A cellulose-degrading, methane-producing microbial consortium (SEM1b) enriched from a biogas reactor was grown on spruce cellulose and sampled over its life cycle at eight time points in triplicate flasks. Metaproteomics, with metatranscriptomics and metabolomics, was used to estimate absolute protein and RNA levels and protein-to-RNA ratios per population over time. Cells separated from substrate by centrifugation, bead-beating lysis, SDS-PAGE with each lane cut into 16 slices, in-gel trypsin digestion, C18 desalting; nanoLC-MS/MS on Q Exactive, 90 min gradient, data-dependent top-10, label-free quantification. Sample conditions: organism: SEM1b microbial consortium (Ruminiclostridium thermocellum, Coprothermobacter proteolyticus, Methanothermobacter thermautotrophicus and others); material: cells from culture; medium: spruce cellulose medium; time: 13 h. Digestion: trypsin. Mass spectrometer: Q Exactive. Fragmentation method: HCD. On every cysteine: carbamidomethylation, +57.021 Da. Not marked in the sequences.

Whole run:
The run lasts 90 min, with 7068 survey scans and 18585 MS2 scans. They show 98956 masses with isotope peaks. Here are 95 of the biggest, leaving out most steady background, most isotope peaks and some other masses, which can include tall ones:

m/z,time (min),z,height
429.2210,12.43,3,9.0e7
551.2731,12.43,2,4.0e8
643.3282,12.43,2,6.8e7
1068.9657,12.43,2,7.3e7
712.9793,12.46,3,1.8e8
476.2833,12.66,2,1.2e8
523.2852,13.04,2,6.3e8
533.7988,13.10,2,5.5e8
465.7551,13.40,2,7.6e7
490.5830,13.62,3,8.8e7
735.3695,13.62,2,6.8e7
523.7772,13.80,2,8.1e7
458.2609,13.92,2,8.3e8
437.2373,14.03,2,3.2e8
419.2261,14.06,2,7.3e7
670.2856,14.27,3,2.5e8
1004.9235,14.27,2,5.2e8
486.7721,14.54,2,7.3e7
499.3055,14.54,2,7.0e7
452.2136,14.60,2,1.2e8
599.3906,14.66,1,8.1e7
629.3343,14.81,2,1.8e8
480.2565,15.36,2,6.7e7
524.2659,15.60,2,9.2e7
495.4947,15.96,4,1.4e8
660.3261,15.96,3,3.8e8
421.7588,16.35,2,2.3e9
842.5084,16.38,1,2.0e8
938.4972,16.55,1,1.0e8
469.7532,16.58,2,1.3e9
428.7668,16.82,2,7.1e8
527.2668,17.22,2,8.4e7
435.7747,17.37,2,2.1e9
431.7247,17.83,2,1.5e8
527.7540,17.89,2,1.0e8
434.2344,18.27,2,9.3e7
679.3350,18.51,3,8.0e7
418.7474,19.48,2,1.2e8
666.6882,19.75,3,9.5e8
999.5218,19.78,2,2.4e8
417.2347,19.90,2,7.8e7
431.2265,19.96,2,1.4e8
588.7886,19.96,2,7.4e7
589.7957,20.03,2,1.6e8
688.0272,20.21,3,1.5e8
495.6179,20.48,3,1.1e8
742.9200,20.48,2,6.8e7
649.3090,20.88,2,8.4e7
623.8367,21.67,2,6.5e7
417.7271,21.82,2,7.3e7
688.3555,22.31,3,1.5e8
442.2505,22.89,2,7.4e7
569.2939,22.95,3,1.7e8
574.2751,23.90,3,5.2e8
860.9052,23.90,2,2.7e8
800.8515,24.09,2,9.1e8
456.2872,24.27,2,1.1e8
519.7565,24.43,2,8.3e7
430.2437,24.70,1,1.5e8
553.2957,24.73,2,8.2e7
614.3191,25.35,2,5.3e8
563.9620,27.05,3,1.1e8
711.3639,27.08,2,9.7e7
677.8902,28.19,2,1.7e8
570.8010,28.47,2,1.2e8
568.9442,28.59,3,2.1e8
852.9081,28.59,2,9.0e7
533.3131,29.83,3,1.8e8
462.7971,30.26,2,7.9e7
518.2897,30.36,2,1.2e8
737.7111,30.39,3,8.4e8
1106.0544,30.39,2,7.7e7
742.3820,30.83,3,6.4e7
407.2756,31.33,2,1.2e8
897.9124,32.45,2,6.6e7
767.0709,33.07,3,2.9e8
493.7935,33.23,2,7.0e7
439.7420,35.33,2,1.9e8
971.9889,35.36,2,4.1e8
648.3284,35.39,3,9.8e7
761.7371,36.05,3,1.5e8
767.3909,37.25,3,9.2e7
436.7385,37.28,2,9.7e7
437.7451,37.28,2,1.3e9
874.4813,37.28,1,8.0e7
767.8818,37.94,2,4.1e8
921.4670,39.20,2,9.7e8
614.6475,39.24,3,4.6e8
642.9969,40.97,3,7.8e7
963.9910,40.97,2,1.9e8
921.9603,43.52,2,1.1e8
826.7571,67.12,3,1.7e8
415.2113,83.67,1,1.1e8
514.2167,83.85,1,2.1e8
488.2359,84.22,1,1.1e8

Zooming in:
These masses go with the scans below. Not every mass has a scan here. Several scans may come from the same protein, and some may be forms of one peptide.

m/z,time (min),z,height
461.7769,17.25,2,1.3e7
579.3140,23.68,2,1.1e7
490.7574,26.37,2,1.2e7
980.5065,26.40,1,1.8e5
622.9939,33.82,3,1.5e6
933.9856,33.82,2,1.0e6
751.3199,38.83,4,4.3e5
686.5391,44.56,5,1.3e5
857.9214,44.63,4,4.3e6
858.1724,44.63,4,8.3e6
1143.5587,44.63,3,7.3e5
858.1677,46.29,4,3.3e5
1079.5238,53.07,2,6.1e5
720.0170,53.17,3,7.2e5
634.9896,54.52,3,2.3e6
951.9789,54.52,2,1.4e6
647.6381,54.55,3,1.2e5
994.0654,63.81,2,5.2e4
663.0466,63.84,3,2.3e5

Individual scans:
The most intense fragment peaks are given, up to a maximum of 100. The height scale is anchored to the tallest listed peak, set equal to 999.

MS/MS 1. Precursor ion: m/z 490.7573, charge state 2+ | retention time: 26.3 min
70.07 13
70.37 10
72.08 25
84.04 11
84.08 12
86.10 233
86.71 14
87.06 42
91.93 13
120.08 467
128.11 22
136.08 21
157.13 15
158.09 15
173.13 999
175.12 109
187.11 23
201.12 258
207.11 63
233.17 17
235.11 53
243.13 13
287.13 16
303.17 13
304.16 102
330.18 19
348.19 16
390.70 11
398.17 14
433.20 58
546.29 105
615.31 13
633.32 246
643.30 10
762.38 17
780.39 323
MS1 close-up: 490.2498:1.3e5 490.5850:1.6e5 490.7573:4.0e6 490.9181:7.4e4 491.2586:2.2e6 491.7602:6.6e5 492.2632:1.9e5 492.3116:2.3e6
Possible identities:
- SLFSLEER [high, 99%]
Fragment annotation: 175.12 (y1+), 304.16 (y2+), 433.20 (y3+), 546.29 (y4+), 633.32 (y5+), 780.39 (y6+), 390.70 (y6++), 201.12 (b2+), 348.19 (b3+), 158.09 (y1-NH3+), 287.13 (y2-NH3+), 615.31 (y5-H2O+), 762.38 (y6-H2O+), 330.18 (b3-H2O+), 173.13 (a2+), 207.11 (FS-CO internal), 235.11 (FS internal), 243.13 (LE internal), 84.04 (Imm-E-H2O), 86.10 (Imm-L/I), 120.08 (Imm-F)

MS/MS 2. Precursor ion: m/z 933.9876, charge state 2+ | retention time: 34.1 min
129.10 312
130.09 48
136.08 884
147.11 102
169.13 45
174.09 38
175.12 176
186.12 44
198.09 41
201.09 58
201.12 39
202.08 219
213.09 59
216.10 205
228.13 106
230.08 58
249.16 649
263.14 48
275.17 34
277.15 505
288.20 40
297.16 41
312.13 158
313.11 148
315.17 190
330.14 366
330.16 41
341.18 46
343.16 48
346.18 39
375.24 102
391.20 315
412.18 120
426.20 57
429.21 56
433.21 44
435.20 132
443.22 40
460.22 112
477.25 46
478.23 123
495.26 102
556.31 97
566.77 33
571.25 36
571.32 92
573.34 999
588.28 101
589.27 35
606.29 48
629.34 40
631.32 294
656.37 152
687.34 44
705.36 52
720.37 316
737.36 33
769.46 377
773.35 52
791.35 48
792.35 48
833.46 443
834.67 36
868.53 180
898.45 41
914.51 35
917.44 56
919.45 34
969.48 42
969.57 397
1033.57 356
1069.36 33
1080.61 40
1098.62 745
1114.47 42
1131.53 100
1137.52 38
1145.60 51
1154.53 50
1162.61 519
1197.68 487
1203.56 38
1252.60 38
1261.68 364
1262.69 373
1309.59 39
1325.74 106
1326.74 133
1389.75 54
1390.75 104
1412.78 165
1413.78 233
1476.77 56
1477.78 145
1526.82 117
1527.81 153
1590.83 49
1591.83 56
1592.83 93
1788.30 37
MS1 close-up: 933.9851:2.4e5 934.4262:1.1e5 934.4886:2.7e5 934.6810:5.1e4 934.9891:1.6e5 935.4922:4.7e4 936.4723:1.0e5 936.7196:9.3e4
Possible identities:
- YLNSQVETVLM[Oxidation]PTSLR [high, 99%]
Fragment annotation: 175.12 (y1+), 288.20 (y2+), 375.24 (y3+), 573.34 (y5+), 720.37 (y6+), 833.46 (y7+), 1033.57 (y9+), 1162.61 (y10+), 1261.68 (y11+), 1389.75 (y12+), 1476.77 (y13+), 1590.83 (y14+), 277.15 (b2+), 391.20 (b3+), 478.23 (b4+), 606.29 (b5+), 705.36 (b6+), 556.31 (y5-NH3+), 656.37 (y6-CH4SO+), 769.46 (y7-CH4SO+), 868.53 (y8-CH4SO+), 914.51 (y8-H2O+), 969.57 (y9-CH4SO+), 1098.62 (y10-CH4SO+), 1197.68 (y11-CH4SO+), 1325.74 (y12-CH4SO+), 1412.78 (y13-CH4SO+), 1526.82 (y14-CH4SO+), 460.22 (b4-H2O+), 588.28 (b5-H2O+), 589.27 (b5-NH3+), 687.34 (b6-H2O+), 917.44 (b8-H2O+), 249.16 (a2+), 174.09 (NS-CO internal), 198.09 (SQ-H2O internal), 201.12 (TV internal), 202.08 (NS internal), 216.10 (SQ internal), 228.13 (LN internal), 297.16 (LNS-H2O internal), 312.13 (NSQ-H2O internal), 315.17 (LNS internal), 330.14 (NSQ internal), 330.16 (VET internal), 429.21 (NSQV internal), 443.22 (LNSQ internal), 136.08 (Imm-Y), 1262.69 (y11+ 13C), 1326.74 (y12-CH4SO+ 13C), 1413.78 (y13-CH4SO+ 13C), 1591.83 (y14+ 13C), 1592.83 (y14+ 13C2)

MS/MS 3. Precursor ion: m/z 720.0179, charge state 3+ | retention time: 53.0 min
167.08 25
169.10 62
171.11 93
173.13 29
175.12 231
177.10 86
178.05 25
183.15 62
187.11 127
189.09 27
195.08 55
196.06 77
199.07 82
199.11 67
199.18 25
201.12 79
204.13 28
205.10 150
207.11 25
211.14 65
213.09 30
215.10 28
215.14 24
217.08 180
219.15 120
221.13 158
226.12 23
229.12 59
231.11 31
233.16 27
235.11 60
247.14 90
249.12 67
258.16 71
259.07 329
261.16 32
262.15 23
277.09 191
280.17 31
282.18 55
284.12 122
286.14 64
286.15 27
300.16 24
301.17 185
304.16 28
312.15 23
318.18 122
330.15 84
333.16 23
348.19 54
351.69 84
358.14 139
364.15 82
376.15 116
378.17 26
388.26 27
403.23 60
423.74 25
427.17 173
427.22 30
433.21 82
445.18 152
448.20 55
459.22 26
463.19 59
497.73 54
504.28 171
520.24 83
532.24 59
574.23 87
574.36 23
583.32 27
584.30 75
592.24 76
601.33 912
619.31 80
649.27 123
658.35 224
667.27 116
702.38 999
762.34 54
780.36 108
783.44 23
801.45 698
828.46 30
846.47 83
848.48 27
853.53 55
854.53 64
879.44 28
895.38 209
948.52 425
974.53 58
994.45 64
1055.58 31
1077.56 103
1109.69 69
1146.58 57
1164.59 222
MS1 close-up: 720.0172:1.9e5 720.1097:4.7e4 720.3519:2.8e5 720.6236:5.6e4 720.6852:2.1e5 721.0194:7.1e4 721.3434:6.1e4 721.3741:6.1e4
Possible identities:
- EM[Oxidation]VSFGLDVSEFVTPTVER [high, 99%]
Fragment annotation: 175.12 (y1+), 304.16 (y2+), 403.23 (y3+), 504.28 (y4+), 601.33 (y5+), 301.17 (y5++), 702.38 (y6+), 351.69 (y6++), 801.45 (y7+), 948.52 (y8+), 1077.56 (y9+), 1164.59 (y10+), 277.09 (b2+), 376.15 (b3+), 463.19 (b4+), 667.27 (b6+), 780.36 (b7+), 895.38 (b8+), 994.45 (b9+), 286.15 (y2-H2O+), 583.32 (y5-H2O+), 584.30 (y5-NH3+), 783.44 (y7-H2O+), 1146.58 (y10-H2O+), 213.09 (b2-CH4SO+), 259.07 (b2-H2O+), 312.15 (b3-CH4SO+), 358.14 (b3-H2O+), 445.18 (b4-H2O+), 592.24 (b5-H2O+), 649.27 (b6-H2O+), 762.34 (b7-H2O+), 169.10 (VS-H2O internal), 171.11 (GL internal), 173.13 (VT-CO internal), 177.10 (FG-CO internal), 187.11 (VS internal), 189.09 (SE-CO internal), 199.07 (SE-H2O internal), 199.11 (TP internal), 201.12 (VT internal), 205.10 (FG internal), 207.11 (SF-CO internal), 215.10 (DV internal), 217.08 (SE internal), 219.15 (FV-CO internal), 229.12 (LD internal), 235.11 (SF internal), 247.14 (FV internal), 286.14 (GLD internal), 300.16 (TPT internal), 318.18 (FGL internal), 348.19 (FVT internal), 364.15 (SEF internal), 427.22 (PTVE internal), 433.21 (FGLD internal)

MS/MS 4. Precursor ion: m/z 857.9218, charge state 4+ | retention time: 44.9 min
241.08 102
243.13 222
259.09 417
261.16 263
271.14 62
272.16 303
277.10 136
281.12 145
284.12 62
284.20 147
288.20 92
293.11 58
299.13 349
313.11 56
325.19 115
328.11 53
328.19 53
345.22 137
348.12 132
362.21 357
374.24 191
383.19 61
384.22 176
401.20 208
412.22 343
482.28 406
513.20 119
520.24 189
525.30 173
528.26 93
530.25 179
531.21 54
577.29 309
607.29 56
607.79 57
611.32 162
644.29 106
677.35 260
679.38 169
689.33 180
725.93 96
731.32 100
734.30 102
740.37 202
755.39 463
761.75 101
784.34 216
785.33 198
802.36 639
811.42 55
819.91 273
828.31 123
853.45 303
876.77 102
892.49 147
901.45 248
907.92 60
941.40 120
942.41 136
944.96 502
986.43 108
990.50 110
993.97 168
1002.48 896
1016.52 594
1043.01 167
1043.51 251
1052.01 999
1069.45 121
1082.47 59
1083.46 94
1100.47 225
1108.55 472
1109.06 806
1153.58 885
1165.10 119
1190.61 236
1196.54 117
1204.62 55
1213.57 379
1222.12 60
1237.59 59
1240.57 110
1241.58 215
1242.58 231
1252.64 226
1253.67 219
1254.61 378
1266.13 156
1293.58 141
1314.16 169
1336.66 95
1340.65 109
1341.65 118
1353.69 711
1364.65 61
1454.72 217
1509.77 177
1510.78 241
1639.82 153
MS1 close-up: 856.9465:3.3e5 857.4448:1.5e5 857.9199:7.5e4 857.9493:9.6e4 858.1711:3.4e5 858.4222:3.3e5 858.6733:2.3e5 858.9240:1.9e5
Possible identities:
- SAIEESNAPSNIIVDSYEGVTVHYLEEHGIR [high, 99%]
Fragment annotation: 288.20 (y2+), 345.22 (y3+), 482.28 (y4+), 611.32 (y5+), 740.37 (y6+), 853.45 (y7+), 1016.52 (y8+), 1153.58 (y9+), 577.29 (y9++), 1252.64 (y10+), 1353.69 (y11+), 677.35 (y11++), 1509.77 (y13+), 755.39 (y13++), 819.91 (y14++), 901.45 (y15++), 944.96 (y16++), 1002.48 (y17++), 1052.01 (y18++), 1108.55 (y19++), 1165.10 (y20++), 1222.12 (y21++), 1314.16 (y23++), 272.16 (b3+), 401.20 (b4+), 530.25 (b5+), 731.32 (b7+), 802.36 (b8+), 986.43 (b10+), 1100.47 (b11+), 1213.57 (b12+), 1336.66 (y11-NH3+), 1043.01 (y18-H2O++), 1043.51 (y18-NH3++), 383.19 (b4-H2O+), 784.34 (b8-H2O+), 785.33 (b8-NH3+), 1082.47 (b11-H2O+), 1083.46 (b11-NH3+), 1196.54 (b12-NH3+), 241.08 (EE-H2O internal), 243.13 (IE internal), 259.09 (EE internal), 281.12 (PSN-H2O internal), 293.11 (YE internal), 299.13 (PSN internal), 328.19 (IVD internal), 412.22 (PSNI internal), 525.30 (PSNII internal), 1109.06 (y19++ 13C), 1510.78 (y13+ 13C)

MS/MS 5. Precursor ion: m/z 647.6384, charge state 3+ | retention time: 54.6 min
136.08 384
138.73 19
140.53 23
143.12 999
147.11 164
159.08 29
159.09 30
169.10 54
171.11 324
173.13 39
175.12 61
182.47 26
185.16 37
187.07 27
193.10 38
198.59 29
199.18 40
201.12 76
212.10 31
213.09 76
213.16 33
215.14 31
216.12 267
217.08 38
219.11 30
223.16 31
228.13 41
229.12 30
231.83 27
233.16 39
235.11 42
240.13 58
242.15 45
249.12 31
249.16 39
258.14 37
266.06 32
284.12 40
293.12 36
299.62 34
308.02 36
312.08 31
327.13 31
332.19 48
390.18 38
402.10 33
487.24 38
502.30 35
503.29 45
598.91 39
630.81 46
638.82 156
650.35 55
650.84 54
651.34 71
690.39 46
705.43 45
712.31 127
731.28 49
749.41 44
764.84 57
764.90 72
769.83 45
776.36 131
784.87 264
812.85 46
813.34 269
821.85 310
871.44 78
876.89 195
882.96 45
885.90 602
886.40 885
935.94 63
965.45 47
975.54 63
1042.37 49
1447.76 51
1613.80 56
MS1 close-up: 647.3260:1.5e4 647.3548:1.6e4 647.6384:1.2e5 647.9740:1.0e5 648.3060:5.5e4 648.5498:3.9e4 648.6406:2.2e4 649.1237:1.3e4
Possible identities:
- AVSDYEYEIQLFLANK + a calcium ion in place of two protons (+37.947 Da) (site open) [very low, 30%]
Fragment annotation: 147.11 (y1+), 332.19 (y3+), 705.43 (y6+), 638.82 (y10++), 784.87 (y12++), 885.90 (y14++), 171.11 (b2+), 258.14 (b3+), 776.36 (y12-NH3++), 876.89 (y14-H2O++), 240.13 (b3-H2O+), 143.12 (a2+), 242.15 (IQ internal), 293.12 (YE internal), 136.08 (Imm-Y), 886.40 (y14++ 13C)

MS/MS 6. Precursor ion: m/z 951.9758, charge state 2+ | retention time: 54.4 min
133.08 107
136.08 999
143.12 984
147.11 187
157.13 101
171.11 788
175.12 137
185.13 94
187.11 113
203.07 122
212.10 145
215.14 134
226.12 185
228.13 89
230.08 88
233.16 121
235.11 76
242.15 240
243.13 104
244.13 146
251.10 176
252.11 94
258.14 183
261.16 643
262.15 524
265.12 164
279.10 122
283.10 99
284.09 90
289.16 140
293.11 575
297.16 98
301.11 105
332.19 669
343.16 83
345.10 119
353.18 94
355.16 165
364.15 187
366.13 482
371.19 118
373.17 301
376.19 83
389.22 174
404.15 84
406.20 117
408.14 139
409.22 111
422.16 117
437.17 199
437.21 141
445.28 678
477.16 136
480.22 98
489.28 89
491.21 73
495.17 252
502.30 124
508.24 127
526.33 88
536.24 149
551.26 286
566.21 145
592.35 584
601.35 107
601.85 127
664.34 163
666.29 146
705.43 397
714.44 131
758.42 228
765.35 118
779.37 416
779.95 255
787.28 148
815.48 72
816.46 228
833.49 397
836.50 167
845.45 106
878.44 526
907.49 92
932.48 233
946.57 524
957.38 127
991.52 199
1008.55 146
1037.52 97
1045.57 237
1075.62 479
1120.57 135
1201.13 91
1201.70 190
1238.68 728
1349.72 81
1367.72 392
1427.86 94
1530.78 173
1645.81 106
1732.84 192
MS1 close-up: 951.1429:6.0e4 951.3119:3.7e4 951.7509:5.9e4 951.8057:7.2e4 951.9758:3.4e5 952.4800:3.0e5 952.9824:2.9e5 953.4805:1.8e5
Possible identities:
- AVSDYEYEIQLFLANK [high, 99%]
Fragment annotation: 147.11 (y1+), 261.16 (y2+), 332.19 (y3+), 445.28 (y4+), 592.35 (y5+), 705.43 (y6+), 833.49 (y7+), 946.57 (y8+), 1075.62 (y9+), 1238.68 (y10+), 1367.72 (y11+), 1530.78 (y12+), 1645.81 (y13+), 1732.84 (y14+), 171.11 (b2+), 258.14 (b3+), 373.17 (b4+), 536.24 (b5+), 957.38 (b8+), 244.13 (y2-NH3+), 816.46 (y7-NH3+), 1349.72 (y11-H2O+), 355.16 (b4-H2O+), 143.12 (a2+), 508.24 (a5+), 157.13 (LA-CO internal), 185.13 (LA internal), 187.11 (VS internal), 203.07 (SD internal), 215.14 (EI-CO internal), 242.15 (IQ internal), 243.13 (EI internal), 251.10 (DY-CO internal), 265.12 (YE-CO internal), 279.10 (DY internal), 293.11 (YE internal), 353.18 (EIQ-H2O internal), 366.13 (SDY internal), 371.19 (EIQ internal), 389.22 (QLF internal), 404.15 (EYE-H2O internal), 406.20 (YEI internal), 408.14 (DYE internal), 422.16 (EYE internal), 495.17 (SDYE internal), 502.30 (IQLF internal), 136.08 (Imm-Y)

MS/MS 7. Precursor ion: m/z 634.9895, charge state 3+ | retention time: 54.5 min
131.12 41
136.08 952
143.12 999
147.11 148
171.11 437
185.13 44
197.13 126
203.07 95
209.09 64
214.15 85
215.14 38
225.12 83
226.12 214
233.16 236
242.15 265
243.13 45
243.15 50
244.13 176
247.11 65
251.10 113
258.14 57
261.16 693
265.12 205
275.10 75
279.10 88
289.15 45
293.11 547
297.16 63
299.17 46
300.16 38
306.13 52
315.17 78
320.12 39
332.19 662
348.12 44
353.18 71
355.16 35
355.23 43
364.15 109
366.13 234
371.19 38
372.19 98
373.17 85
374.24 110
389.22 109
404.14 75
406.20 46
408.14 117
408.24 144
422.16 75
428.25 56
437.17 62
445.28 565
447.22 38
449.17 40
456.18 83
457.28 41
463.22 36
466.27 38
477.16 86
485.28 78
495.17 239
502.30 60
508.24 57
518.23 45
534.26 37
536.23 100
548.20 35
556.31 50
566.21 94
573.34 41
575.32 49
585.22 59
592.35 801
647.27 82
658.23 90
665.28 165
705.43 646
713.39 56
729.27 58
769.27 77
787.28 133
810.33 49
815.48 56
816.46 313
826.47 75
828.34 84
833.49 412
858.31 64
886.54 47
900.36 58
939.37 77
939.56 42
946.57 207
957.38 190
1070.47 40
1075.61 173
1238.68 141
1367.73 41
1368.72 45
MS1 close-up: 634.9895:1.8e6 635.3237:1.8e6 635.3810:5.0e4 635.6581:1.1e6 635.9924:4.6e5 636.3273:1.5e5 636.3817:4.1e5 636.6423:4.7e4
The same neutral mass as scan 6, in a different charge state and at about the same time. Shared peaks include scan 6's y4+, y5+, y6+, y7+, y8+, y9+, y10+ and y11+.
Possible identities:
- AVSDYEYEIQLFLANK [high, 99%]
Fragment annotation: 147.11 (y1+), 261.16 (y2+), 332.19 (y3+), 445.28 (y4+), 592.35 (y5+), 705.43 (y6+), 833.49 (y7+), 946.57 (y8+), 1075.61 (y9+), 1238.68 (y10+), 1367.73 (y11+), 171.11 (b2+), 258.14 (b3+), 373.17 (b4+), 536.23 (b5+), 665.28 (b6+), 828.34 (b7+), 957.38 (b8+), 1070.47 (b9+), 243.15 (y2-H2O+), 244.13 (y2-NH3+), 315.17 (y3-NH3+), 428.25 (y4-NH3+), 575.32 (y5-NH3+), 816.46 (y7-NH3+), 355.16 (b4-H2O+), 518.23 (b5-H2O+), 647.27 (b6-H2O+), 810.33 (b7-H2O+), 939.37 (b8-H2O+), 143.12 (a2+), 508.24 (a5+), 185.13 (LA internal), 203.07 (SD internal), 214.15 (IQ-CO internal), 215.14 (EI-CO internal), 225.12 (EI-H2O internal), 242.15 (IQ internal), 243.13 (EI internal), 251.10 (DY-CO internal), 265.12 (YE-CO internal), 275.10 (YE-H2O internal), 279.10 (DY internal), 293.11 (YE internal), 299.17 (LAN internal), 348.12 (SDY-H2O internal), 353.18 (EIQ-H2O internal), 355.23 (IQL internal), 366.13 (SDY internal), 371.19 (EIQ internal), 374.24 (LFL internal), 389.22 (QLF internal), 404.14 (EYE-H2O internal), 406.20 (YEI internal), 408.14 (DYE internal), 422.16 (EYE internal), 456.18 (YEY internal), 495.17 (SDYE internal), 502.30 (IQLF internal), 534.26 (YEIQ internal), 585.22 (YEYE internal), 136.08 (Imm-Y), 1368.72 (y11+ 13C)

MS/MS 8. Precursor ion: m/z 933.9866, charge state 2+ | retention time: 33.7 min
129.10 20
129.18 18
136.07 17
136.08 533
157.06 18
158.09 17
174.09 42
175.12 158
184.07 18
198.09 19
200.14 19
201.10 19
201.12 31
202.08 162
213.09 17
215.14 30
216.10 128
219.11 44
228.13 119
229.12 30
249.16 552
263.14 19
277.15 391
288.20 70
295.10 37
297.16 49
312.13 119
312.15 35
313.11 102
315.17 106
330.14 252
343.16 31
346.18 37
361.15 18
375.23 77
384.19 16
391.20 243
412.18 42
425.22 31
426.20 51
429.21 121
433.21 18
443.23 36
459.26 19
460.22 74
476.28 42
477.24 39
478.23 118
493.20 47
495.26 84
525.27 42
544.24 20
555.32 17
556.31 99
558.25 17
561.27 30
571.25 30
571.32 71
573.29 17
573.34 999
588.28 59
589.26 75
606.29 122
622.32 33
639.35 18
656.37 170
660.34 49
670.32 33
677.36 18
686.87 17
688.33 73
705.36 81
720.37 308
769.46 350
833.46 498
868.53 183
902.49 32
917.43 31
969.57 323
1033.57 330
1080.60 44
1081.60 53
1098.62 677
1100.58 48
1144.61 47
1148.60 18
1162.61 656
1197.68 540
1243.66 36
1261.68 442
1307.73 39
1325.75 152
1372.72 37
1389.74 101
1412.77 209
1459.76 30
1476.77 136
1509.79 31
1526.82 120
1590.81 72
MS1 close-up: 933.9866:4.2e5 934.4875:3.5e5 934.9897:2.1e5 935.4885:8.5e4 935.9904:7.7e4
Same precursor as scan 2 and at about the same time. Recurring here: scan 2's y6+, y7+, y9+, y10+, y11+, y12+, y13+ and y14+.
Possible identities:
- YLNSQVETVLM[Oxidation]PTSLR [high, 99%]
Fragment annotation: 175.12 (y1+), 288.20 (y2+), 375.23 (y3+), 476.28 (y4+), 573.34 (y5+), 720.37 (y6+), 833.46 (y7+), 1033.57 (y9+), 1162.61 (y10+), 1261.68 (y11+), 1389.74 (y12+), 1476.77 (y13+), 1590.81 (y14+), 277.15 (b2+), 391.20 (b3+), 478.23 (b4+), 606.29 (b5+), 705.36 (b6+), 158.09 (y1-NH3+), 459.26 (y4-NH3+), 555.32 (y5-H2O+), 556.31 (y5-NH3+), 656.37 (y6-CH4SO+), 769.46 (y7-CH4SO+), 868.53 (y8-CH4SO+), 969.57 (y9-CH4SO+), 1098.62 (y10-CH4SO+), 1144.61 (y10-H2O+), 1197.68 (y11-CH4SO+), 1243.66 (y11-H2O+), 1325.75 (y12-CH4SO+), 1372.72 (y12-NH3+), 686.87 (y12-NH3++), 1412.77 (y13-CH4SO+), 1459.76 (y13-NH3+), 1526.82 (y14-CH4SO+), 460.22 (b4-H2O+), 588.28 (b5-H2O+), 589.26 (b5-NH3+), 688.33 (b6-NH3+), 917.43 (b8-H2O+), 249.16 (a2+), 677.36 (a6+), 174.09 (NS-CO internal), 184.07 (NS-H2O internal), 198.09 (SQ-H2O internal), 200.14 (LN-CO internal), 201.12 (TV internal), 202.08 (NS internal), 216.10 (SQ internal), 228.13 (LN internal), 229.12 (VE internal), 297.16 (LNS-H2O internal), 312.13 (NSQ-H2O internal), 315.17 (LNS internal), 330.14 (NSQ internal), 429.21 (NSQV internal), 443.23 (LNSQ internal), 136.08 (Imm-Y)

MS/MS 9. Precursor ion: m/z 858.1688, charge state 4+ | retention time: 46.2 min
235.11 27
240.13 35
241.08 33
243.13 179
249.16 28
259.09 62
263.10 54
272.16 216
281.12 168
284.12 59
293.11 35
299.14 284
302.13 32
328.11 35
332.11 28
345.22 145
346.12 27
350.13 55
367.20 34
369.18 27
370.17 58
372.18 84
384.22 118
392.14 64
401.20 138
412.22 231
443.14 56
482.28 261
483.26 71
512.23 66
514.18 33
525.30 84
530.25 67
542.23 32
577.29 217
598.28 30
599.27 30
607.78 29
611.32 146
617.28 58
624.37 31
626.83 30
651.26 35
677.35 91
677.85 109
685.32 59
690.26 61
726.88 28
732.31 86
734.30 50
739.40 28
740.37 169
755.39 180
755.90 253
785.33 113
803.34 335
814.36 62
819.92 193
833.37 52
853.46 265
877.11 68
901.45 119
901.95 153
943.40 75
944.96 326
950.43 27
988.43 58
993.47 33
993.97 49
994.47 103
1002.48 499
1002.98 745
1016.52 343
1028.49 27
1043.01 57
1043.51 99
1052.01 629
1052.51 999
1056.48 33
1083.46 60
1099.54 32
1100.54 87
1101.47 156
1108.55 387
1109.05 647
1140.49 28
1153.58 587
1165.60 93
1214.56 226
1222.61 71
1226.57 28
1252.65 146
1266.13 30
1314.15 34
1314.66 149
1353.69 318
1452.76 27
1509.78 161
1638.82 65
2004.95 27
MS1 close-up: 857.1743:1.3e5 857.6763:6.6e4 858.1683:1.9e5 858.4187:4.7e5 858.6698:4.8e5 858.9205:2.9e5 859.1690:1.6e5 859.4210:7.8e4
Compared with scan 4, the neutral mass is about 0.99 Da heavier. The peaks in common include scan 4's y13++, y14++, y15++, y16++, y17++, y18++, y19++ and y23++. Shifted by that mass: scan 4's b7+ to 732.31, b8+ to 803.34, b11+ to 1101.47, b12+ to 1214.56.
Possible identities:
- SAIEESN[Deamidated]APSNIIVDSYEGVTVHYLEEHGIR [fairly high, 95%]
Fragment annotation: 345.22 (y3+), 482.28 (y4+), 611.32 (y5+), 740.37 (y6+), 853.46 (y7+), 1016.52 (y8+), 1153.58 (y9+), 577.29 (y9++), 1252.65 (y10+), 626.83 (y10++), 1353.69 (y11+), 677.35 (y11++), 1452.76 (y12+), 726.88 (y12++), 1509.78 (y13+), 755.39 (y13++), 1638.82 (y14+), 819.92 (y14++), 901.45 (y15++), 944.96 (y16++), 1002.48 (y17++), 1052.01 (y18++), 1108.55 (y19++), 1314.15 (y23++), 272.16 (b3+), 401.20 (b4+), 530.25 (b5+), 617.28 (b6+), 732.31 (b7+), 803.34 (b8+), 1101.47 (b11+), 1214.56 (b12+), 993.47 (y17-H2O++), 993.97 (y17-NH3++), 1043.01 (y18-H2O++), 1099.54 (y19-H2O++), 512.23 (b5-H2O+), 599.27 (b6-H2O+), 785.33 (b8-H2O+), 1083.46 (b11-H2O+), 241.08 (EE-H2O internal), 243.13 (IE internal), 259.09 (EE internal), 281.12 (PSN-H2O internal), 284.12 (N[Deamidated]AP internal), 293.11 (YE internal), 299.14 (PSN internal), 302.13 (VDS internal), 328.11 (EES-H2O internal), 332.11 (ESN[Deamidated] internal), 346.12 (EES internal), 350.13 (YEG internal), 370.17 (APSN internal), 372.18 (IEE internal), 412.22 (PSNI internal), 525.30 (PSNII internal), 624.37 (PSNIIV internal), 677.85 (y11++ 13C), 755.90 (y13++ 13C), 901.95 (y15++ 13C), 994.47 (y17-NH3++ 13C), 1002.98 (y17++ 13C), 1043.51 (y18-H2O++ 13C), 1052.51 (y18++ 13C), 1109.05 (y19++ 13C)

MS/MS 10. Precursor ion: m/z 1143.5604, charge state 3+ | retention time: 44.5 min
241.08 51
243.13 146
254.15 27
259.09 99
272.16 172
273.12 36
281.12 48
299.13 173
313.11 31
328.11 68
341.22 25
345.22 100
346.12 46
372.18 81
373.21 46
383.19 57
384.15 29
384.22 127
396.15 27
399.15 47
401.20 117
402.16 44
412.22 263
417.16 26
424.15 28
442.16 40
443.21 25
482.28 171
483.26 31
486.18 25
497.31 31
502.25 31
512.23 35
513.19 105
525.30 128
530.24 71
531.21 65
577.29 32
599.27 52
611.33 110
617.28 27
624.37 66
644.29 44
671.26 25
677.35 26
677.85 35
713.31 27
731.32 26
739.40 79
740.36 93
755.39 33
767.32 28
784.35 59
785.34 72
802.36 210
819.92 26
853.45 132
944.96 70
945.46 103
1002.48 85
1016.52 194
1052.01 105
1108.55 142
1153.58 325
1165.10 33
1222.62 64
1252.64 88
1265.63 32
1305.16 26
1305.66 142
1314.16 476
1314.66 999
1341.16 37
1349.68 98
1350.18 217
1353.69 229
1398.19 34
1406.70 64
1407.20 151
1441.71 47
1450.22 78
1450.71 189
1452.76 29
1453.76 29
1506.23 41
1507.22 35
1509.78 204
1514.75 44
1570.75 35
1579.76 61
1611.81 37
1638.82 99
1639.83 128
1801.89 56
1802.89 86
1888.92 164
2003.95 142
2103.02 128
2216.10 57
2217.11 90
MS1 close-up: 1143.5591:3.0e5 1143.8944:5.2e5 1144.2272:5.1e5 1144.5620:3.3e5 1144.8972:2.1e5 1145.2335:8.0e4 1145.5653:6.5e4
Same neutral mass as scan 4, at another charge and at about the same time. Recurring here: scan 4's y13++, y14++, y16++, y17++, y18++, y19++, y20++ and y23++.
Possible identities:
- SAIEESNAPSNIIVDSYEGVTVHYLEEHGIR [high, 99%]
Fragment annotation: 345.22 (y3+), 482.28 (y4+), 611.33 (y5+), 740.36 (y6+), 853.45 (y7+), 1016.52 (y8+), 1153.58 (y9+), 577.29 (y9++), 1252.64 (y10+), 1353.69 (y11+), 677.35 (y11++), 1452.76 (y12+), 1509.78 (y13+), 755.39 (y13++), 1638.82 (y14+), 819.92 (y14++), 1801.89 (y15+), 1888.92 (y16+), 944.96 (y16++), 2003.95 (y17+), 1002.48 (y17++), 2103.02 (y18+), 1052.01 (y18++), 2216.10 (y19+), 1108.55 (y19++), 1165.10 (y20++), 1265.63 (y22++), 1314.16 (y23++), 1349.68 (y24++), 1406.70 (y25++), 1450.22 (y26++), 1514.75 (y27++), 272.16 (b3+), 401.20 (b4+), 530.24 (b5+), 617.28 (b6+), 731.32 (b7+), 802.36 (b8+), 1305.16 (y23-H2O++), 1341.16 (y24-NH3++), 1398.19 (y25-NH3++), 1441.71 (y26-NH3++), 1506.23 (y27-NH3++), 1570.75 (y28-NH3++), 254.15 (b3-H2O+), 383.19 (b4-H2O+), 512.23 (b5-H2O+), 599.27 (b6-H2O+), 713.31 (b7-H2O+), 784.35 (b8-H2O+), 785.34 (b8-NH3+), 373.21 (a4+), 502.25 (a5+), 241.08 (EE-H2O internal), 243.13 (IE internal), 259.09 (EE internal), 273.12 (SNA internal), 281.12 (PSN-H2O internal), 299.13 (PSN internal), 328.11 (EES-H2O internal), 341.22 (NII internal), 346.12 (EES internal), 372.18 (IEE internal), 396.15 (EEH internal), 402.16 (ESNA internal), 412.22 (PSNI internal), 443.21 (AIEE internal), 525.30 (PSNII internal), 624.37 (PSNIIV internal), 677.85 (y11++ 13C), 945.46 (y16++ 13C), 1314.66 (y23++ 13C), 1350.18 (y24++ 13C), 1407.20 (y25++ 13C), 1450.71 (y26++ 13C), 1453.76 (y12+ 13C), 1639.83 (y14+ 13C), 1802.89 (y15+ 13C), 2217.11 (y19+ 13C)

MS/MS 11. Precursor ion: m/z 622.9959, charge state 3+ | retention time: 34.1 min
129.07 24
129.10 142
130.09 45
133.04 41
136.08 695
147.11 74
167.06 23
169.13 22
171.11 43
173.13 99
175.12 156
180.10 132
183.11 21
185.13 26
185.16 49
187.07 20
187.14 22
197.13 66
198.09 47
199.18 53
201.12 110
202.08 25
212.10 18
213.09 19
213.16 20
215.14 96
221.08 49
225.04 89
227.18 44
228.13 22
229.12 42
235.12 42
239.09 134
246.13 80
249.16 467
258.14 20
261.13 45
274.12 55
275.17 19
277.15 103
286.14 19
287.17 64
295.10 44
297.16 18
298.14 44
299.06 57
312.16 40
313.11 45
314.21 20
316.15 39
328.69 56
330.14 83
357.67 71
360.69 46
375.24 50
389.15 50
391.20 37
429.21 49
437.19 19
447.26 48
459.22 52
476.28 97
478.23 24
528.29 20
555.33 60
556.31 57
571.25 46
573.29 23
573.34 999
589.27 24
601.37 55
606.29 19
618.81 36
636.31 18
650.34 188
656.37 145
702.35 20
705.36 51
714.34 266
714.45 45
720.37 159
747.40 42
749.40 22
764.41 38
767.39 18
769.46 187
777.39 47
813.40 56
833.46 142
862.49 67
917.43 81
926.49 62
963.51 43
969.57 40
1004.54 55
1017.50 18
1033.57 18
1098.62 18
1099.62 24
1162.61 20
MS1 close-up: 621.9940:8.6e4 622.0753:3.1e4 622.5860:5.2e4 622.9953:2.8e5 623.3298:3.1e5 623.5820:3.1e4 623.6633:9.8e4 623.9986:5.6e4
The same neutral mass as scan 2, in a different charge state and at about the same time. The peaks in common include that scan's b6+, y1+, y3+, y5+, y6+, y7+, y9+ and y10+.
Possible identities:
- YLNSQVETVLM[Oxidation]PTSLR [high, 99%]
Fragment annotation: 175.12 (y1+), 375.24 (y3+), 476.28 (y4+), 573.34 (y5+), 287.17 (y5++), 720.37 (y6+), 360.69 (y6++), 833.46 (y7+), 1033.57 (y9+), 1162.61 (y10+), 277.15 (b2+), 391.20 (b3+), 478.23 (b4+), 606.29 (b5+), 705.36 (b6+), 555.33 (y5-H2O+), 556.31 (y5-NH3+), 656.37 (y6-CH4SO+), 328.69 (y6-CH4SO++), 769.46 (y7-CH4SO+), 969.57 (y9-CH4SO+), 1098.62 (y10-CH4SO+), 589.27 (b5-NH3+), 917.43 (b8-H2O+), 249.16 (a2+), 173.13 (TV-CO internal), 183.11 (TV-H2O internal), 185.16 (VL-CO internal), 201.12 (TV internal), 202.08 (NS internal), 213.16 (VL internal), 228.13 (LN internal), 229.12 (VE internal), 261.13 (LM[Oxidation] internal), 286.14 (PTS internal), 314.21 (TVL internal), 330.14 (NSQ internal), 429.21 (NSQV internal), 136.08 (Imm-Y), 1099.62 (y10-CH4SO+ 13C)

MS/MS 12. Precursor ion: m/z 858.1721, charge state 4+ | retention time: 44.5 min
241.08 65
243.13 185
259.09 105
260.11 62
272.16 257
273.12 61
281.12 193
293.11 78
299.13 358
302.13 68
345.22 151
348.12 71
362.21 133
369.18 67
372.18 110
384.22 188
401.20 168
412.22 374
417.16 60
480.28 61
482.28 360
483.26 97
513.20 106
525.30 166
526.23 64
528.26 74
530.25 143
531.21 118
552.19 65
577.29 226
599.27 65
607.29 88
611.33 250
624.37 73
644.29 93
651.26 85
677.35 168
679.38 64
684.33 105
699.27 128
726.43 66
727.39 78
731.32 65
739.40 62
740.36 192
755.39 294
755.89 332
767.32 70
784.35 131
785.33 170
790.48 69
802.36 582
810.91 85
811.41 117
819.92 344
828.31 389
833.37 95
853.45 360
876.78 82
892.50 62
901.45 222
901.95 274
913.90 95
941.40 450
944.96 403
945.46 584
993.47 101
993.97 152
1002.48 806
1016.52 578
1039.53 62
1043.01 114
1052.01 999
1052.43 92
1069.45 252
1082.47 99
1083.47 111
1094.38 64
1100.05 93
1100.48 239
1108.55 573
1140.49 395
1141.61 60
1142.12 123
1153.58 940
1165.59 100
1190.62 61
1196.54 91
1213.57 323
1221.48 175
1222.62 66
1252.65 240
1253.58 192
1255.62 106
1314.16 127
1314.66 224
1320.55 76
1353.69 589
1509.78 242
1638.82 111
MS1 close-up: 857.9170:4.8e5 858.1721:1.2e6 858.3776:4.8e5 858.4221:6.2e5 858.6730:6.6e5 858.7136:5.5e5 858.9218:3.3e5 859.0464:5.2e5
Possible identities:
- SAIEESNAPSNIIVDSYEGVTVHYLEEHGIR isolated at M+1 [high, 99%]
Fragment annotation: 345.22 (y3+), 482.28 (y4+), 611.33 (y5+), 740.36 (y6+), 853.45 (y7+), 1016.52 (y8+), 1153.58 (y9+), 577.29 (y9++), 1252.65 (y10+), 1353.69 (y11+), 677.35 (y11++), 1509.78 (y13+), 755.39 (y13++), 1638.82 (y14+), 819.92 (y14++), 901.45 (y15++), 944.96 (y16++), 1002.48 (y17++), 1052.01 (y18++), 1108.55 (y19++), 1314.16 (y23++), 272.16 (b3+), 401.20 (b4+), 530.25 (b5+), 731.32 (b7+), 802.36 (b8+), 1100.48 (b11+), 1213.57 (b12+), 810.91 (y14-H2O++), 993.47 (y17-H2O++), 993.97 (y17-NH3++), 1043.01 (y18-H2O++), 599.27 (b6-H2O+), 784.35 (b8-H2O+), 785.33 (b8-NH3+), 1082.47 (b11-H2O+), 1083.47 (b11-NH3+), 1196.54 (b12-NH3+), 241.08 (EE-H2O internal), 243.13 (IE internal), 259.09 (EE internal), 273.12 (SNA internal), 281.12 (PSN-H2O internal), 293.11 (YE internal), 299.13 (PSN internal), 302.13 (VDS internal), 372.18 (IEE internal), 412.22 (PSNI internal), 525.30 (PSNII internal), 624.37 (PSNIIV internal), 755.89 (y13++ 13C), 811.41 (y14-H2O++ 13C), 901.95 (y15++ 13C), 945.46 (y16++ 13C), 1314.66 (y23++ 13C)

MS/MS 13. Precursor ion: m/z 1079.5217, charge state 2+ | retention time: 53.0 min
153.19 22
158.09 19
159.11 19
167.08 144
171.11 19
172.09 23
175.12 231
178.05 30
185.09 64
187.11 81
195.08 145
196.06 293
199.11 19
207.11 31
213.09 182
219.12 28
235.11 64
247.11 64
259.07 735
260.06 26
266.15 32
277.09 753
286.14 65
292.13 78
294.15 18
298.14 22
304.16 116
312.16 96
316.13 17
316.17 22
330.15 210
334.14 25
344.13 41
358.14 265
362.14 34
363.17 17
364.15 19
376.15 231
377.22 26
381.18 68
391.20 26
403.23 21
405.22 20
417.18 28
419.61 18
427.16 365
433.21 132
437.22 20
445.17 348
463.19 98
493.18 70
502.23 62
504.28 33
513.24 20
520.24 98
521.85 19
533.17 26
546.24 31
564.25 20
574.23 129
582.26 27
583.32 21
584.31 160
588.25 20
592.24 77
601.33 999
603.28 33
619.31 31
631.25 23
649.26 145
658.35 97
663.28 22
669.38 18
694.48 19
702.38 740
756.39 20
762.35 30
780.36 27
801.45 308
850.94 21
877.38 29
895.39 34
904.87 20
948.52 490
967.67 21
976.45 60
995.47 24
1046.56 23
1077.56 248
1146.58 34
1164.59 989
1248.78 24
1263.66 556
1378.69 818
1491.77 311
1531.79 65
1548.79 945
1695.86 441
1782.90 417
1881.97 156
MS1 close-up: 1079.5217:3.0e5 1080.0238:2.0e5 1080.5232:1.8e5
The same neutral mass as scan 3, in a different charge state and at about the same time. The peaks in common include that scan's y3+, y4+, y5+, y6+, y7+, y8+, y9+ and y10+.
Possible identities:
- EM[Oxidation]VSFGLDVSEFVTPTVER [high, 99%]
Fragment annotation: 175.12 (y1+), 304.16 (y2+), 403.23 (y3+), 504.28 (y4+), 601.33 (y5+), 702.38 (y6+), 801.45 (y7+), 948.52 (y8+), 1077.56 (y9+), 1164.59 (y10+), 1263.66 (y11+), 1378.69 (y12+), 1491.77 (y13+), 1548.79 (y14+), 1695.86 (y15+), 1782.90 (y16+), 1881.97 (y17+), 277.09 (b2+), 376.15 (b3+), 463.19 (b4+), 780.36 (b7+), 895.39 (b8+), 158.09 (y1-NH3+), 583.32 (y5-H2O+), 584.31 (y5-NH3+), 1146.58 (y10-H2O+), 213.09 (b2-CH4SO+), 259.07 (b2-H2O+), 312.16 (b3-CH4SO+), 358.14 (b3-H2O+), 445.17 (b4-H2O+), 592.24 (b5-H2O+), 603.28 (b6-CH4SO+), 649.26 (b6-H2O+), 762.35 (b7-H2O+), 877.38 (b8-H2O+), 976.45 (b9-H2O+), 159.11 (VS-CO internal), 171.11 (GL internal), 187.11 (VS internal), 199.11 (TP internal), 207.11 (SF-CO internal), 219.12 (M[Oxidation]V-CO internal), 235.11 (SF internal), 247.11 (M[Oxidation]V internal), 286.14 (GLD internal), 292.13 (SFG internal), 316.13 (M[Oxidation]VS-H2O internal), 334.14 (M[Oxidation]VS internal), 364.15 (SEF internal), 391.20 (VSFG internal), 405.22 (SFGL internal), 433.21 (FGLD internal)

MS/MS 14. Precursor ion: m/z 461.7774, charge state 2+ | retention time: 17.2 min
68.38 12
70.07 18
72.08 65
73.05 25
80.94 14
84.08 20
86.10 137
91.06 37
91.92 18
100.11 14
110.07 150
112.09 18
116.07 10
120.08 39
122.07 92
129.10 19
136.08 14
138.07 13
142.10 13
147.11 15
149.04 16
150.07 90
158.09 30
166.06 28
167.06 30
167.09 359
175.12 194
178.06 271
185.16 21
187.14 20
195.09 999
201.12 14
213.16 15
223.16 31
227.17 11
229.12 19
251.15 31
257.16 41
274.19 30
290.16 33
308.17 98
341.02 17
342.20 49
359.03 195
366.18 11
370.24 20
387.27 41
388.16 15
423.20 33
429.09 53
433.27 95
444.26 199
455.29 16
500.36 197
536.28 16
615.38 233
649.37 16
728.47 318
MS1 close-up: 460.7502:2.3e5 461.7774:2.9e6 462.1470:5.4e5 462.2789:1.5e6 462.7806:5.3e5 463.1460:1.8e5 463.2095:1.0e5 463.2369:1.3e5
Possible identities:
- GHLDILVR [high, 99%]
Fragment annotation: 175.12 (y1+), 274.19 (y2+), 387.27 (y3+), 500.36 (y4+), 615.38 (y5+), 728.47 (y6+), 433.27 (y7++), 195.09 (b2+), 308.17 (b3+), 423.20 (b4+), 536.28 (b5+), 649.37 (b6+), 158.09 (y1-NH3+), 257.16 (y2-NH3+), 370.24 (y3-NH3+), 290.16 (b3-H2O+), 167.09 (a2+), 185.16 (LV-CO internal), 201.12 (LD-CO internal), 213.16 (LV internal), 223.16 (HL-CO internal), 227.17 (IL internal), 229.12 (LD internal), 251.15 (HL internal), 342.20 (LDI internal), 366.18 (HLD internal), 455.29 (LDIL internal), 72.08 (Imm-V), 86.10 (Imm-L/I), 110.07 (Imm-H), 112.09 (Imm-R-NH3)

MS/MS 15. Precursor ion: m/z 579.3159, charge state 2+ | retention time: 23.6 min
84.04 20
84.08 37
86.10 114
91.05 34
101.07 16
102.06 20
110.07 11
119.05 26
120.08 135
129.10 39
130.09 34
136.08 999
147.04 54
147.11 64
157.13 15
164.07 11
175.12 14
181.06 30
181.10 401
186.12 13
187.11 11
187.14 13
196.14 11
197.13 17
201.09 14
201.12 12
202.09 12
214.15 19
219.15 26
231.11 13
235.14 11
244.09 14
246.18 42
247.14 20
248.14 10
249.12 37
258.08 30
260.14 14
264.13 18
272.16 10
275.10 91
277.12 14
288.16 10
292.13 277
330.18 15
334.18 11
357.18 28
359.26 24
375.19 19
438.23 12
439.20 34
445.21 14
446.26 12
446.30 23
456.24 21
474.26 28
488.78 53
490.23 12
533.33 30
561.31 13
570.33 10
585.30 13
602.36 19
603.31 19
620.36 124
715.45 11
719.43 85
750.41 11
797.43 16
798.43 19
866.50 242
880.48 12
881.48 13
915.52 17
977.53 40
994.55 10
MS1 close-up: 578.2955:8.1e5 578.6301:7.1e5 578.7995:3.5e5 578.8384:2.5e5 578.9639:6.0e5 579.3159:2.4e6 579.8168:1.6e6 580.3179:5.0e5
Possible identities:
- YQFVSSSLVK [high, 99%]
Fragment annotation: 147.11 (y1+), 246.18 (y2+), 359.26 (y3+), 446.30 (y4+), 533.33 (y5+), 620.36 (y6+), 719.43 (y7+), 866.50 (y8+), 994.55 (y9+), 292.13 (b2+), 439.20 (b3+), 129.10 (y1-H2O+), 130.09 (y1-NH3+), 977.53 (y9-NH3+), 488.78 (y9-H2O++), 275.10 (b2-NH3+), 264.13 (a2+), 187.11 (VS internal), 201.12 (SL internal), 219.15 (FV-CO internal), 247.14 (FV internal), 288.16 (SSL internal), 334.18 (FVS internal), 375.19 (SSSL internal), 84.04 (Imm-Q-NH3), 84.08 (Imm-K-NH3), 86.10 (Imm-L/I), 101.07 (Imm-Q), 120.08 (Imm-F), 136.08 (Imm-Y)

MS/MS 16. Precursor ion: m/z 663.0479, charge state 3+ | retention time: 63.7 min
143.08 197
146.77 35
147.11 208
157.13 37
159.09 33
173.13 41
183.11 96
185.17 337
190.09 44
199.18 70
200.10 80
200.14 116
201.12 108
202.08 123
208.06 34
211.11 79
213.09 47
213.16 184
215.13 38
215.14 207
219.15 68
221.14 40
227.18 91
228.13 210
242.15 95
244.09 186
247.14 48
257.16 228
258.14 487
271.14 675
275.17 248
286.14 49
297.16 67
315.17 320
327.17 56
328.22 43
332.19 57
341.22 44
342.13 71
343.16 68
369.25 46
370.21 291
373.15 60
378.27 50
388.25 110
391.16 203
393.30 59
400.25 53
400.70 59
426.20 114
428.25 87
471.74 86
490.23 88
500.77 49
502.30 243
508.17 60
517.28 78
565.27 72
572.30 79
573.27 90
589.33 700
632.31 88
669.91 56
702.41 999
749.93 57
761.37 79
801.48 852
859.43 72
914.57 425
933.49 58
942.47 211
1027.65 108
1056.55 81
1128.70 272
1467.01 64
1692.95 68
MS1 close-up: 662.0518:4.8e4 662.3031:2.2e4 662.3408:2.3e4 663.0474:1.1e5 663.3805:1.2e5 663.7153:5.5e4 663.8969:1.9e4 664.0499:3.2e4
Possible identities:
- AAQVFDQVTLLVLSNLQK [high, 99%]
Fragment annotation: 147.11 (y1+), 275.17 (y2+), 388.25 (y3+), 502.30 (y4+), 589.33 (y5+), 702.41 (y6+), 801.48 (y7+), 914.57 (y8+), 1027.65 (y9+), 1128.70 (y10+), 143.08 (b2+), 271.14 (b3+), 370.21 (b4+), 517.28 (b5+), 632.31 (b6+), 859.43 (b8+), 257.16 (y2-H2O+), 258.14 (y2-NH3+), 572.30 (y5-NH3+), 942.47 (b9-H2O+), 173.13 (VT-CO internal), 183.11 (VT-H2O internal), 185.17 (LV-CO internal), 199.18 (LL-CO internal), 200.10 (AQ internal), 200.14 (QV-CO internal), 201.12 (VT internal), 202.08 (SN internal), 213.16 (LV internal), 215.14 (TL internal), 219.15 (VF-CO internal), 227.18 (LL internal), 228.13 (QV internal), 242.15 (LQ internal), 244.09 (DQ internal), 247.14 (VF internal), 297.16 (LSN-H2O internal), 315.17 (LSN internal), 328.22 (TLL internal), 343.16 (DQV internal), 391.16 (FDQ internal), 428.25 (LSNL internal), 490.23 (QVFD internal)

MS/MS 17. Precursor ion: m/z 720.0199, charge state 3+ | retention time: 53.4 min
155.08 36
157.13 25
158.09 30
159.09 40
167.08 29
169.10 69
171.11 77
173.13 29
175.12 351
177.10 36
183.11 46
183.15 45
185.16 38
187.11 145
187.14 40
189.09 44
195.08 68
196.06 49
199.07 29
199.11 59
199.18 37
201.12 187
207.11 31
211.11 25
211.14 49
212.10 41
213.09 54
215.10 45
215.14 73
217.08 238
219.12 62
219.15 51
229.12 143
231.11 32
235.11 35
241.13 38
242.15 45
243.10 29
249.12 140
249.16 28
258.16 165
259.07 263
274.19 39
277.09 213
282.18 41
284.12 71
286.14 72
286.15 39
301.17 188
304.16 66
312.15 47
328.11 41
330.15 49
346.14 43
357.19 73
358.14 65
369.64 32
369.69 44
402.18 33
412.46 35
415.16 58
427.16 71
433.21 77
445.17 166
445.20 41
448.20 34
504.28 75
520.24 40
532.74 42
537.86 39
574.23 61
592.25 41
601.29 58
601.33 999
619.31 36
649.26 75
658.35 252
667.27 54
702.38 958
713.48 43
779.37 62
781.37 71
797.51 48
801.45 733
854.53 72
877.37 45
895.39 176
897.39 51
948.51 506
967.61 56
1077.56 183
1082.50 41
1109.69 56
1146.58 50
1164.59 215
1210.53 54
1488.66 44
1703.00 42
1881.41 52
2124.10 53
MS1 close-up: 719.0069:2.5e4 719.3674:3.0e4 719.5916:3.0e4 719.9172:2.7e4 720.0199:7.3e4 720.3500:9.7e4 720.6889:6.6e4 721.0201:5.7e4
Same precursor as scan 3 and at about the same time. Shared peaks include scan 3's y4+, y5+, y5++, y6+, y7+, y8+, y9+ and y10+.
Possible identities:
- EM[Oxidation]VSFGLDVSEFVTPTVER [high, 99%]
Fragment annotation: 175.12 (y1+), 304.16 (y2+), 504.28 (y4+), 601.33 (y5+), 301.17 (y5++), 702.38 (y6+), 801.45 (y7+), 948.51 (y8+), 1077.56 (y9+), 1164.59 (y10+), 277.09 (b2+), 667.27 (b6+), 895.39 (b8+), 1210.53 (b11+), 158.09 (y1-NH3+), 286.15 (y2-H2O+), 1146.58 (y10-H2O+), 213.09 (b2-CH4SO+), 259.07 (b2-H2O+), 312.15 (b3-CH4SO+), 358.14 (b3-H2O+), 445.17 (b4-H2O+), 592.25 (b5-H2O+), 649.26 (b6-H2O+), 877.37 (b8-H2O+), 169.10 (VS-H2O internal), 171.11 (GL internal), 173.13 (VT-CO internal), 183.11 (VT-H2O internal), 187.11 (VS internal), 189.09 (SE-CO internal), 199.07 (SE-H2O internal), 199.11 (TP internal), 201.12 (VT internal), 207.11 (SF-CO internal), 215.10 (DV internal), 217.08 (SE internal), 229.12 (LD internal), 235.11 (SF internal), 286.14 (GLD internal), 433.21 (FGLD internal)

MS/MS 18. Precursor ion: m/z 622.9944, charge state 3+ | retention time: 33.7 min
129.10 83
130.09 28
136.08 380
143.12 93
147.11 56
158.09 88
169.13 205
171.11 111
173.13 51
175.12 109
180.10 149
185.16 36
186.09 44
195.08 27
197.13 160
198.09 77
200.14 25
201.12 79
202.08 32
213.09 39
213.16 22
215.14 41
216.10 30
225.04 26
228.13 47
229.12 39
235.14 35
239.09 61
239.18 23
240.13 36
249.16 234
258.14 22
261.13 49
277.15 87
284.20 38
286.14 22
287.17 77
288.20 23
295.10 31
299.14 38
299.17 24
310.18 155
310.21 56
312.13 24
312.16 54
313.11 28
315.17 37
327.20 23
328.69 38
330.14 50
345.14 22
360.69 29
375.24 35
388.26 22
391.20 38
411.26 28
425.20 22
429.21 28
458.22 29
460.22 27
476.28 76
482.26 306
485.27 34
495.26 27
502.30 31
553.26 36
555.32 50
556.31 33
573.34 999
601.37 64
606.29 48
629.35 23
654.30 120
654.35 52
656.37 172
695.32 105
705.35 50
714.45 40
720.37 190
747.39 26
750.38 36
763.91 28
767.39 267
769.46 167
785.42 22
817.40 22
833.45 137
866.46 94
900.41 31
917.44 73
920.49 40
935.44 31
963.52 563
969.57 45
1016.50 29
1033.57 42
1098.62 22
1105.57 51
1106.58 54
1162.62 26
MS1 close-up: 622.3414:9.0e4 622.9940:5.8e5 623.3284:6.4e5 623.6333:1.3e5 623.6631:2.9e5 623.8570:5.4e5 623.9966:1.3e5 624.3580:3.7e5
Same neutral mass as scan 2, in a different charge state and at about the same time. Recurring here: scan 2's y1+, y2+, y3+, y5+, y6+, y7+, y9+ and y10+.
Possible identities:
- YLNSQVETVLM[Oxidation]PTSLR [high, 99%]
Fragment annotation: 175.12 (y1+), 288.20 (y2+), 375.24 (y3+), 476.28 (y4+), 573.34 (y5+), 287.17 (y5++), 720.37 (y6+), 360.69 (y6++), 833.45 (y7+), 1033.57 (y9+), 1162.62 (y10+), 277.15 (b2+), 391.20 (b3+), 606.29 (b5+), 705.35 (b6+), 935.44 (b8+), 158.09 (y1-NH3+), 555.32 (y5-H2O+), 556.31 (y5-NH3+), 656.37 (y6-CH4SO+), 328.69 (y6-CH4SO++), 769.46 (y7-CH4SO+), 969.57 (y9-CH4SO+), 1098.62 (y10-CH4SO+), 460.22 (b4-H2O+), 917.44 (b8-H2O+), 1016.50 (b9-H2O+), 249.16 (a2+), 286.14 (PTS internal), 312.13 (NSQ-H2O internal), 315.17 (LNS internal), 330.14 (NSQ internal), 429.21 (NSQV internal), 458.22 (QVET internal), 136.08 (Imm-Y)
Probable second peptide in the scan: GLIPVITQDYK, charge 2, m/z 623.86; its peaks: 147.11 (y1+), 171.11 (b2+), 284.20 (b3+), 310.18 (y2+), 425.20 (y3+), 553.26 (y4+), 767.39 (y6+), 866.46 (y7+), 963.52 (y8+)

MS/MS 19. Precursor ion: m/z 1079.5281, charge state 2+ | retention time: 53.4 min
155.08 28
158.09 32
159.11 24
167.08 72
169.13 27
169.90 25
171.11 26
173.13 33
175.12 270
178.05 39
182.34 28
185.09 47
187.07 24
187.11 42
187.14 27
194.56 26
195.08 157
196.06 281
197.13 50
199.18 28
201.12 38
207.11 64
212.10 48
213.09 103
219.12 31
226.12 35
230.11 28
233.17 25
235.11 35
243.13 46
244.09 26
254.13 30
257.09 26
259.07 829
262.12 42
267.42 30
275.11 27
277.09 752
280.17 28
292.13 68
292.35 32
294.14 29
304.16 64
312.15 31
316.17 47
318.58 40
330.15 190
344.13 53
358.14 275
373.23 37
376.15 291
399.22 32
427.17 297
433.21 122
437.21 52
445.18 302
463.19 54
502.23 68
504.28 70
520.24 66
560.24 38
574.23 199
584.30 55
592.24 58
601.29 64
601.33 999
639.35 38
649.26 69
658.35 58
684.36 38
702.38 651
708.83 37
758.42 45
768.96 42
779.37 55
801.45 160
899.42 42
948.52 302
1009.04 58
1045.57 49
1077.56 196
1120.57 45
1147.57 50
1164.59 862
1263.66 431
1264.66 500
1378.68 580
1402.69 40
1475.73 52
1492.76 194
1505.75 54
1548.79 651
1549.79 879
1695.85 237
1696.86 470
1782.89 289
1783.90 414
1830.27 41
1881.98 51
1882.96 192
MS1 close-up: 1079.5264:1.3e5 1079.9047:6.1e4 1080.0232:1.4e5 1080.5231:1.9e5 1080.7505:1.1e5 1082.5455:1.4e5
Same neutral mass as scan 17, at another charge and at about the same time. Shared peaks include that scan's y2+, y4+, y5+, y6+, y7+, y8+, y9+ and y10+.
Possible identities:
- EM[Oxidation]VSFGLDVSEFVTPTVER [high, 99%]
Fragment annotation: 175.12 (y1+), 304.16 (y2+), 504.28 (y4+), 601.33 (y5+), 702.38 (y6+), 801.45 (y7+), 948.52 (y8+), 1077.56 (y9+), 1164.59 (y10+), 1263.66 (y11+), 1378.68 (y12+), 1548.79 (y14+), 1695.85 (y15+), 1782.89 (y16+), 1881.98 (y17+), 277.09 (b2+), 376.15 (b3+), 463.19 (b4+), 158.09 (y1-NH3+), 584.30 (y5-NH3+), 684.36 (y6-H2O+), 1147.57 (y10-NH3+), 213.09 (b2-CH4SO+), 259.07 (b2-H2O+), 312.15 (b3-CH4SO+), 358.14 (b3-H2O+), 445.18 (b4-H2O+), 592.24 (b5-H2O+), 649.26 (b6-H2O+), 159.11 (VS-CO internal), 171.11 (GL internal), 173.13 (VT-CO internal), 187.11 (VS internal), 201.12 (VT internal), 207.11 (SF-CO internal), 235.11 (SF internal), 292.13 (SFG internal), 399.22 (VTPT internal), 433.21 (FGLD internal), 1264.66 (y11+ 13C), 1549.79 (y14+ 13C), 1696.86 (y15+ 13C), 1783.90 (y16+ 13C)

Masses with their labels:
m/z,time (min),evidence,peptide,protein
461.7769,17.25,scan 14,GHLDILVR,coaD
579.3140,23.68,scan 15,YQFVSSSLVK,coaD
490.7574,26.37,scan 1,SLFSLEER,coaD
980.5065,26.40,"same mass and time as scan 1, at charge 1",SLFSLEER,coaD
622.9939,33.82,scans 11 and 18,YLNSQVETVLM[Oxidation]PTSLR,coaD
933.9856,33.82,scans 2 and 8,YLNSQVETVLM[Oxidation]PTSLR,coaD
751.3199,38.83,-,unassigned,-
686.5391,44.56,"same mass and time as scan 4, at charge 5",SAIEESNAPSNIIVDSYEGVTVHYLEEHGIR,coaD
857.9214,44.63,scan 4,SAIEESNAPSNIIVDSYEGVTVHYLEEHGIR,coaD
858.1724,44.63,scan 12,SAIEESNAPSNIIVDSYEGVTVHYLEEHGIR isolated at M+1,coaD
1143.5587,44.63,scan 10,SAIEESNAPSNIIVDSYEGVTVHYLEEHGIR,coaD
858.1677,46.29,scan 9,SAIEESN[Deamidated]APSNIIVDSYEGVTVHYLEEHGIR,coaD
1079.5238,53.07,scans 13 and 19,EM[Oxidation]VSFGLDVSEFVTPTVER,coaD
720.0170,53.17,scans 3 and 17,EM[Oxidation]VSFGLDVSEFVTPTVER,coaD
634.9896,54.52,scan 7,AVSDYEYEIQLFLANK,coaD
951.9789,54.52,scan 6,AVSDYEYEIQLFLANK,coaD
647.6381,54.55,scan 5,"AVSDYEYEIQLFLANK plus a calcium ion in place of two protons (+37.947 Da), site not determined (only a guess)","coaD, if the peptide is right"
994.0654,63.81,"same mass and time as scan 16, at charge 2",AAQVFDQVTLLVLSNLQK,coaD
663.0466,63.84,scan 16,AAQVFDQVTLLVLSNLQK,coaD

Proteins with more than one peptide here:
- Scans 1, 2, 3, 4, 6, 7, 8, 9, 10, 11, 12, 13, 14, 15, 16, 17, 18 and 19: 8 peptides of Phosphopantetheine adenylyltransferase (coaD, B5Y7V9, Coprothermobacter proteolyticus). These scans cover residues 16-41, 43-50, 56-86 and 94-154 of its 164 residues. Scan 5 may belong here too.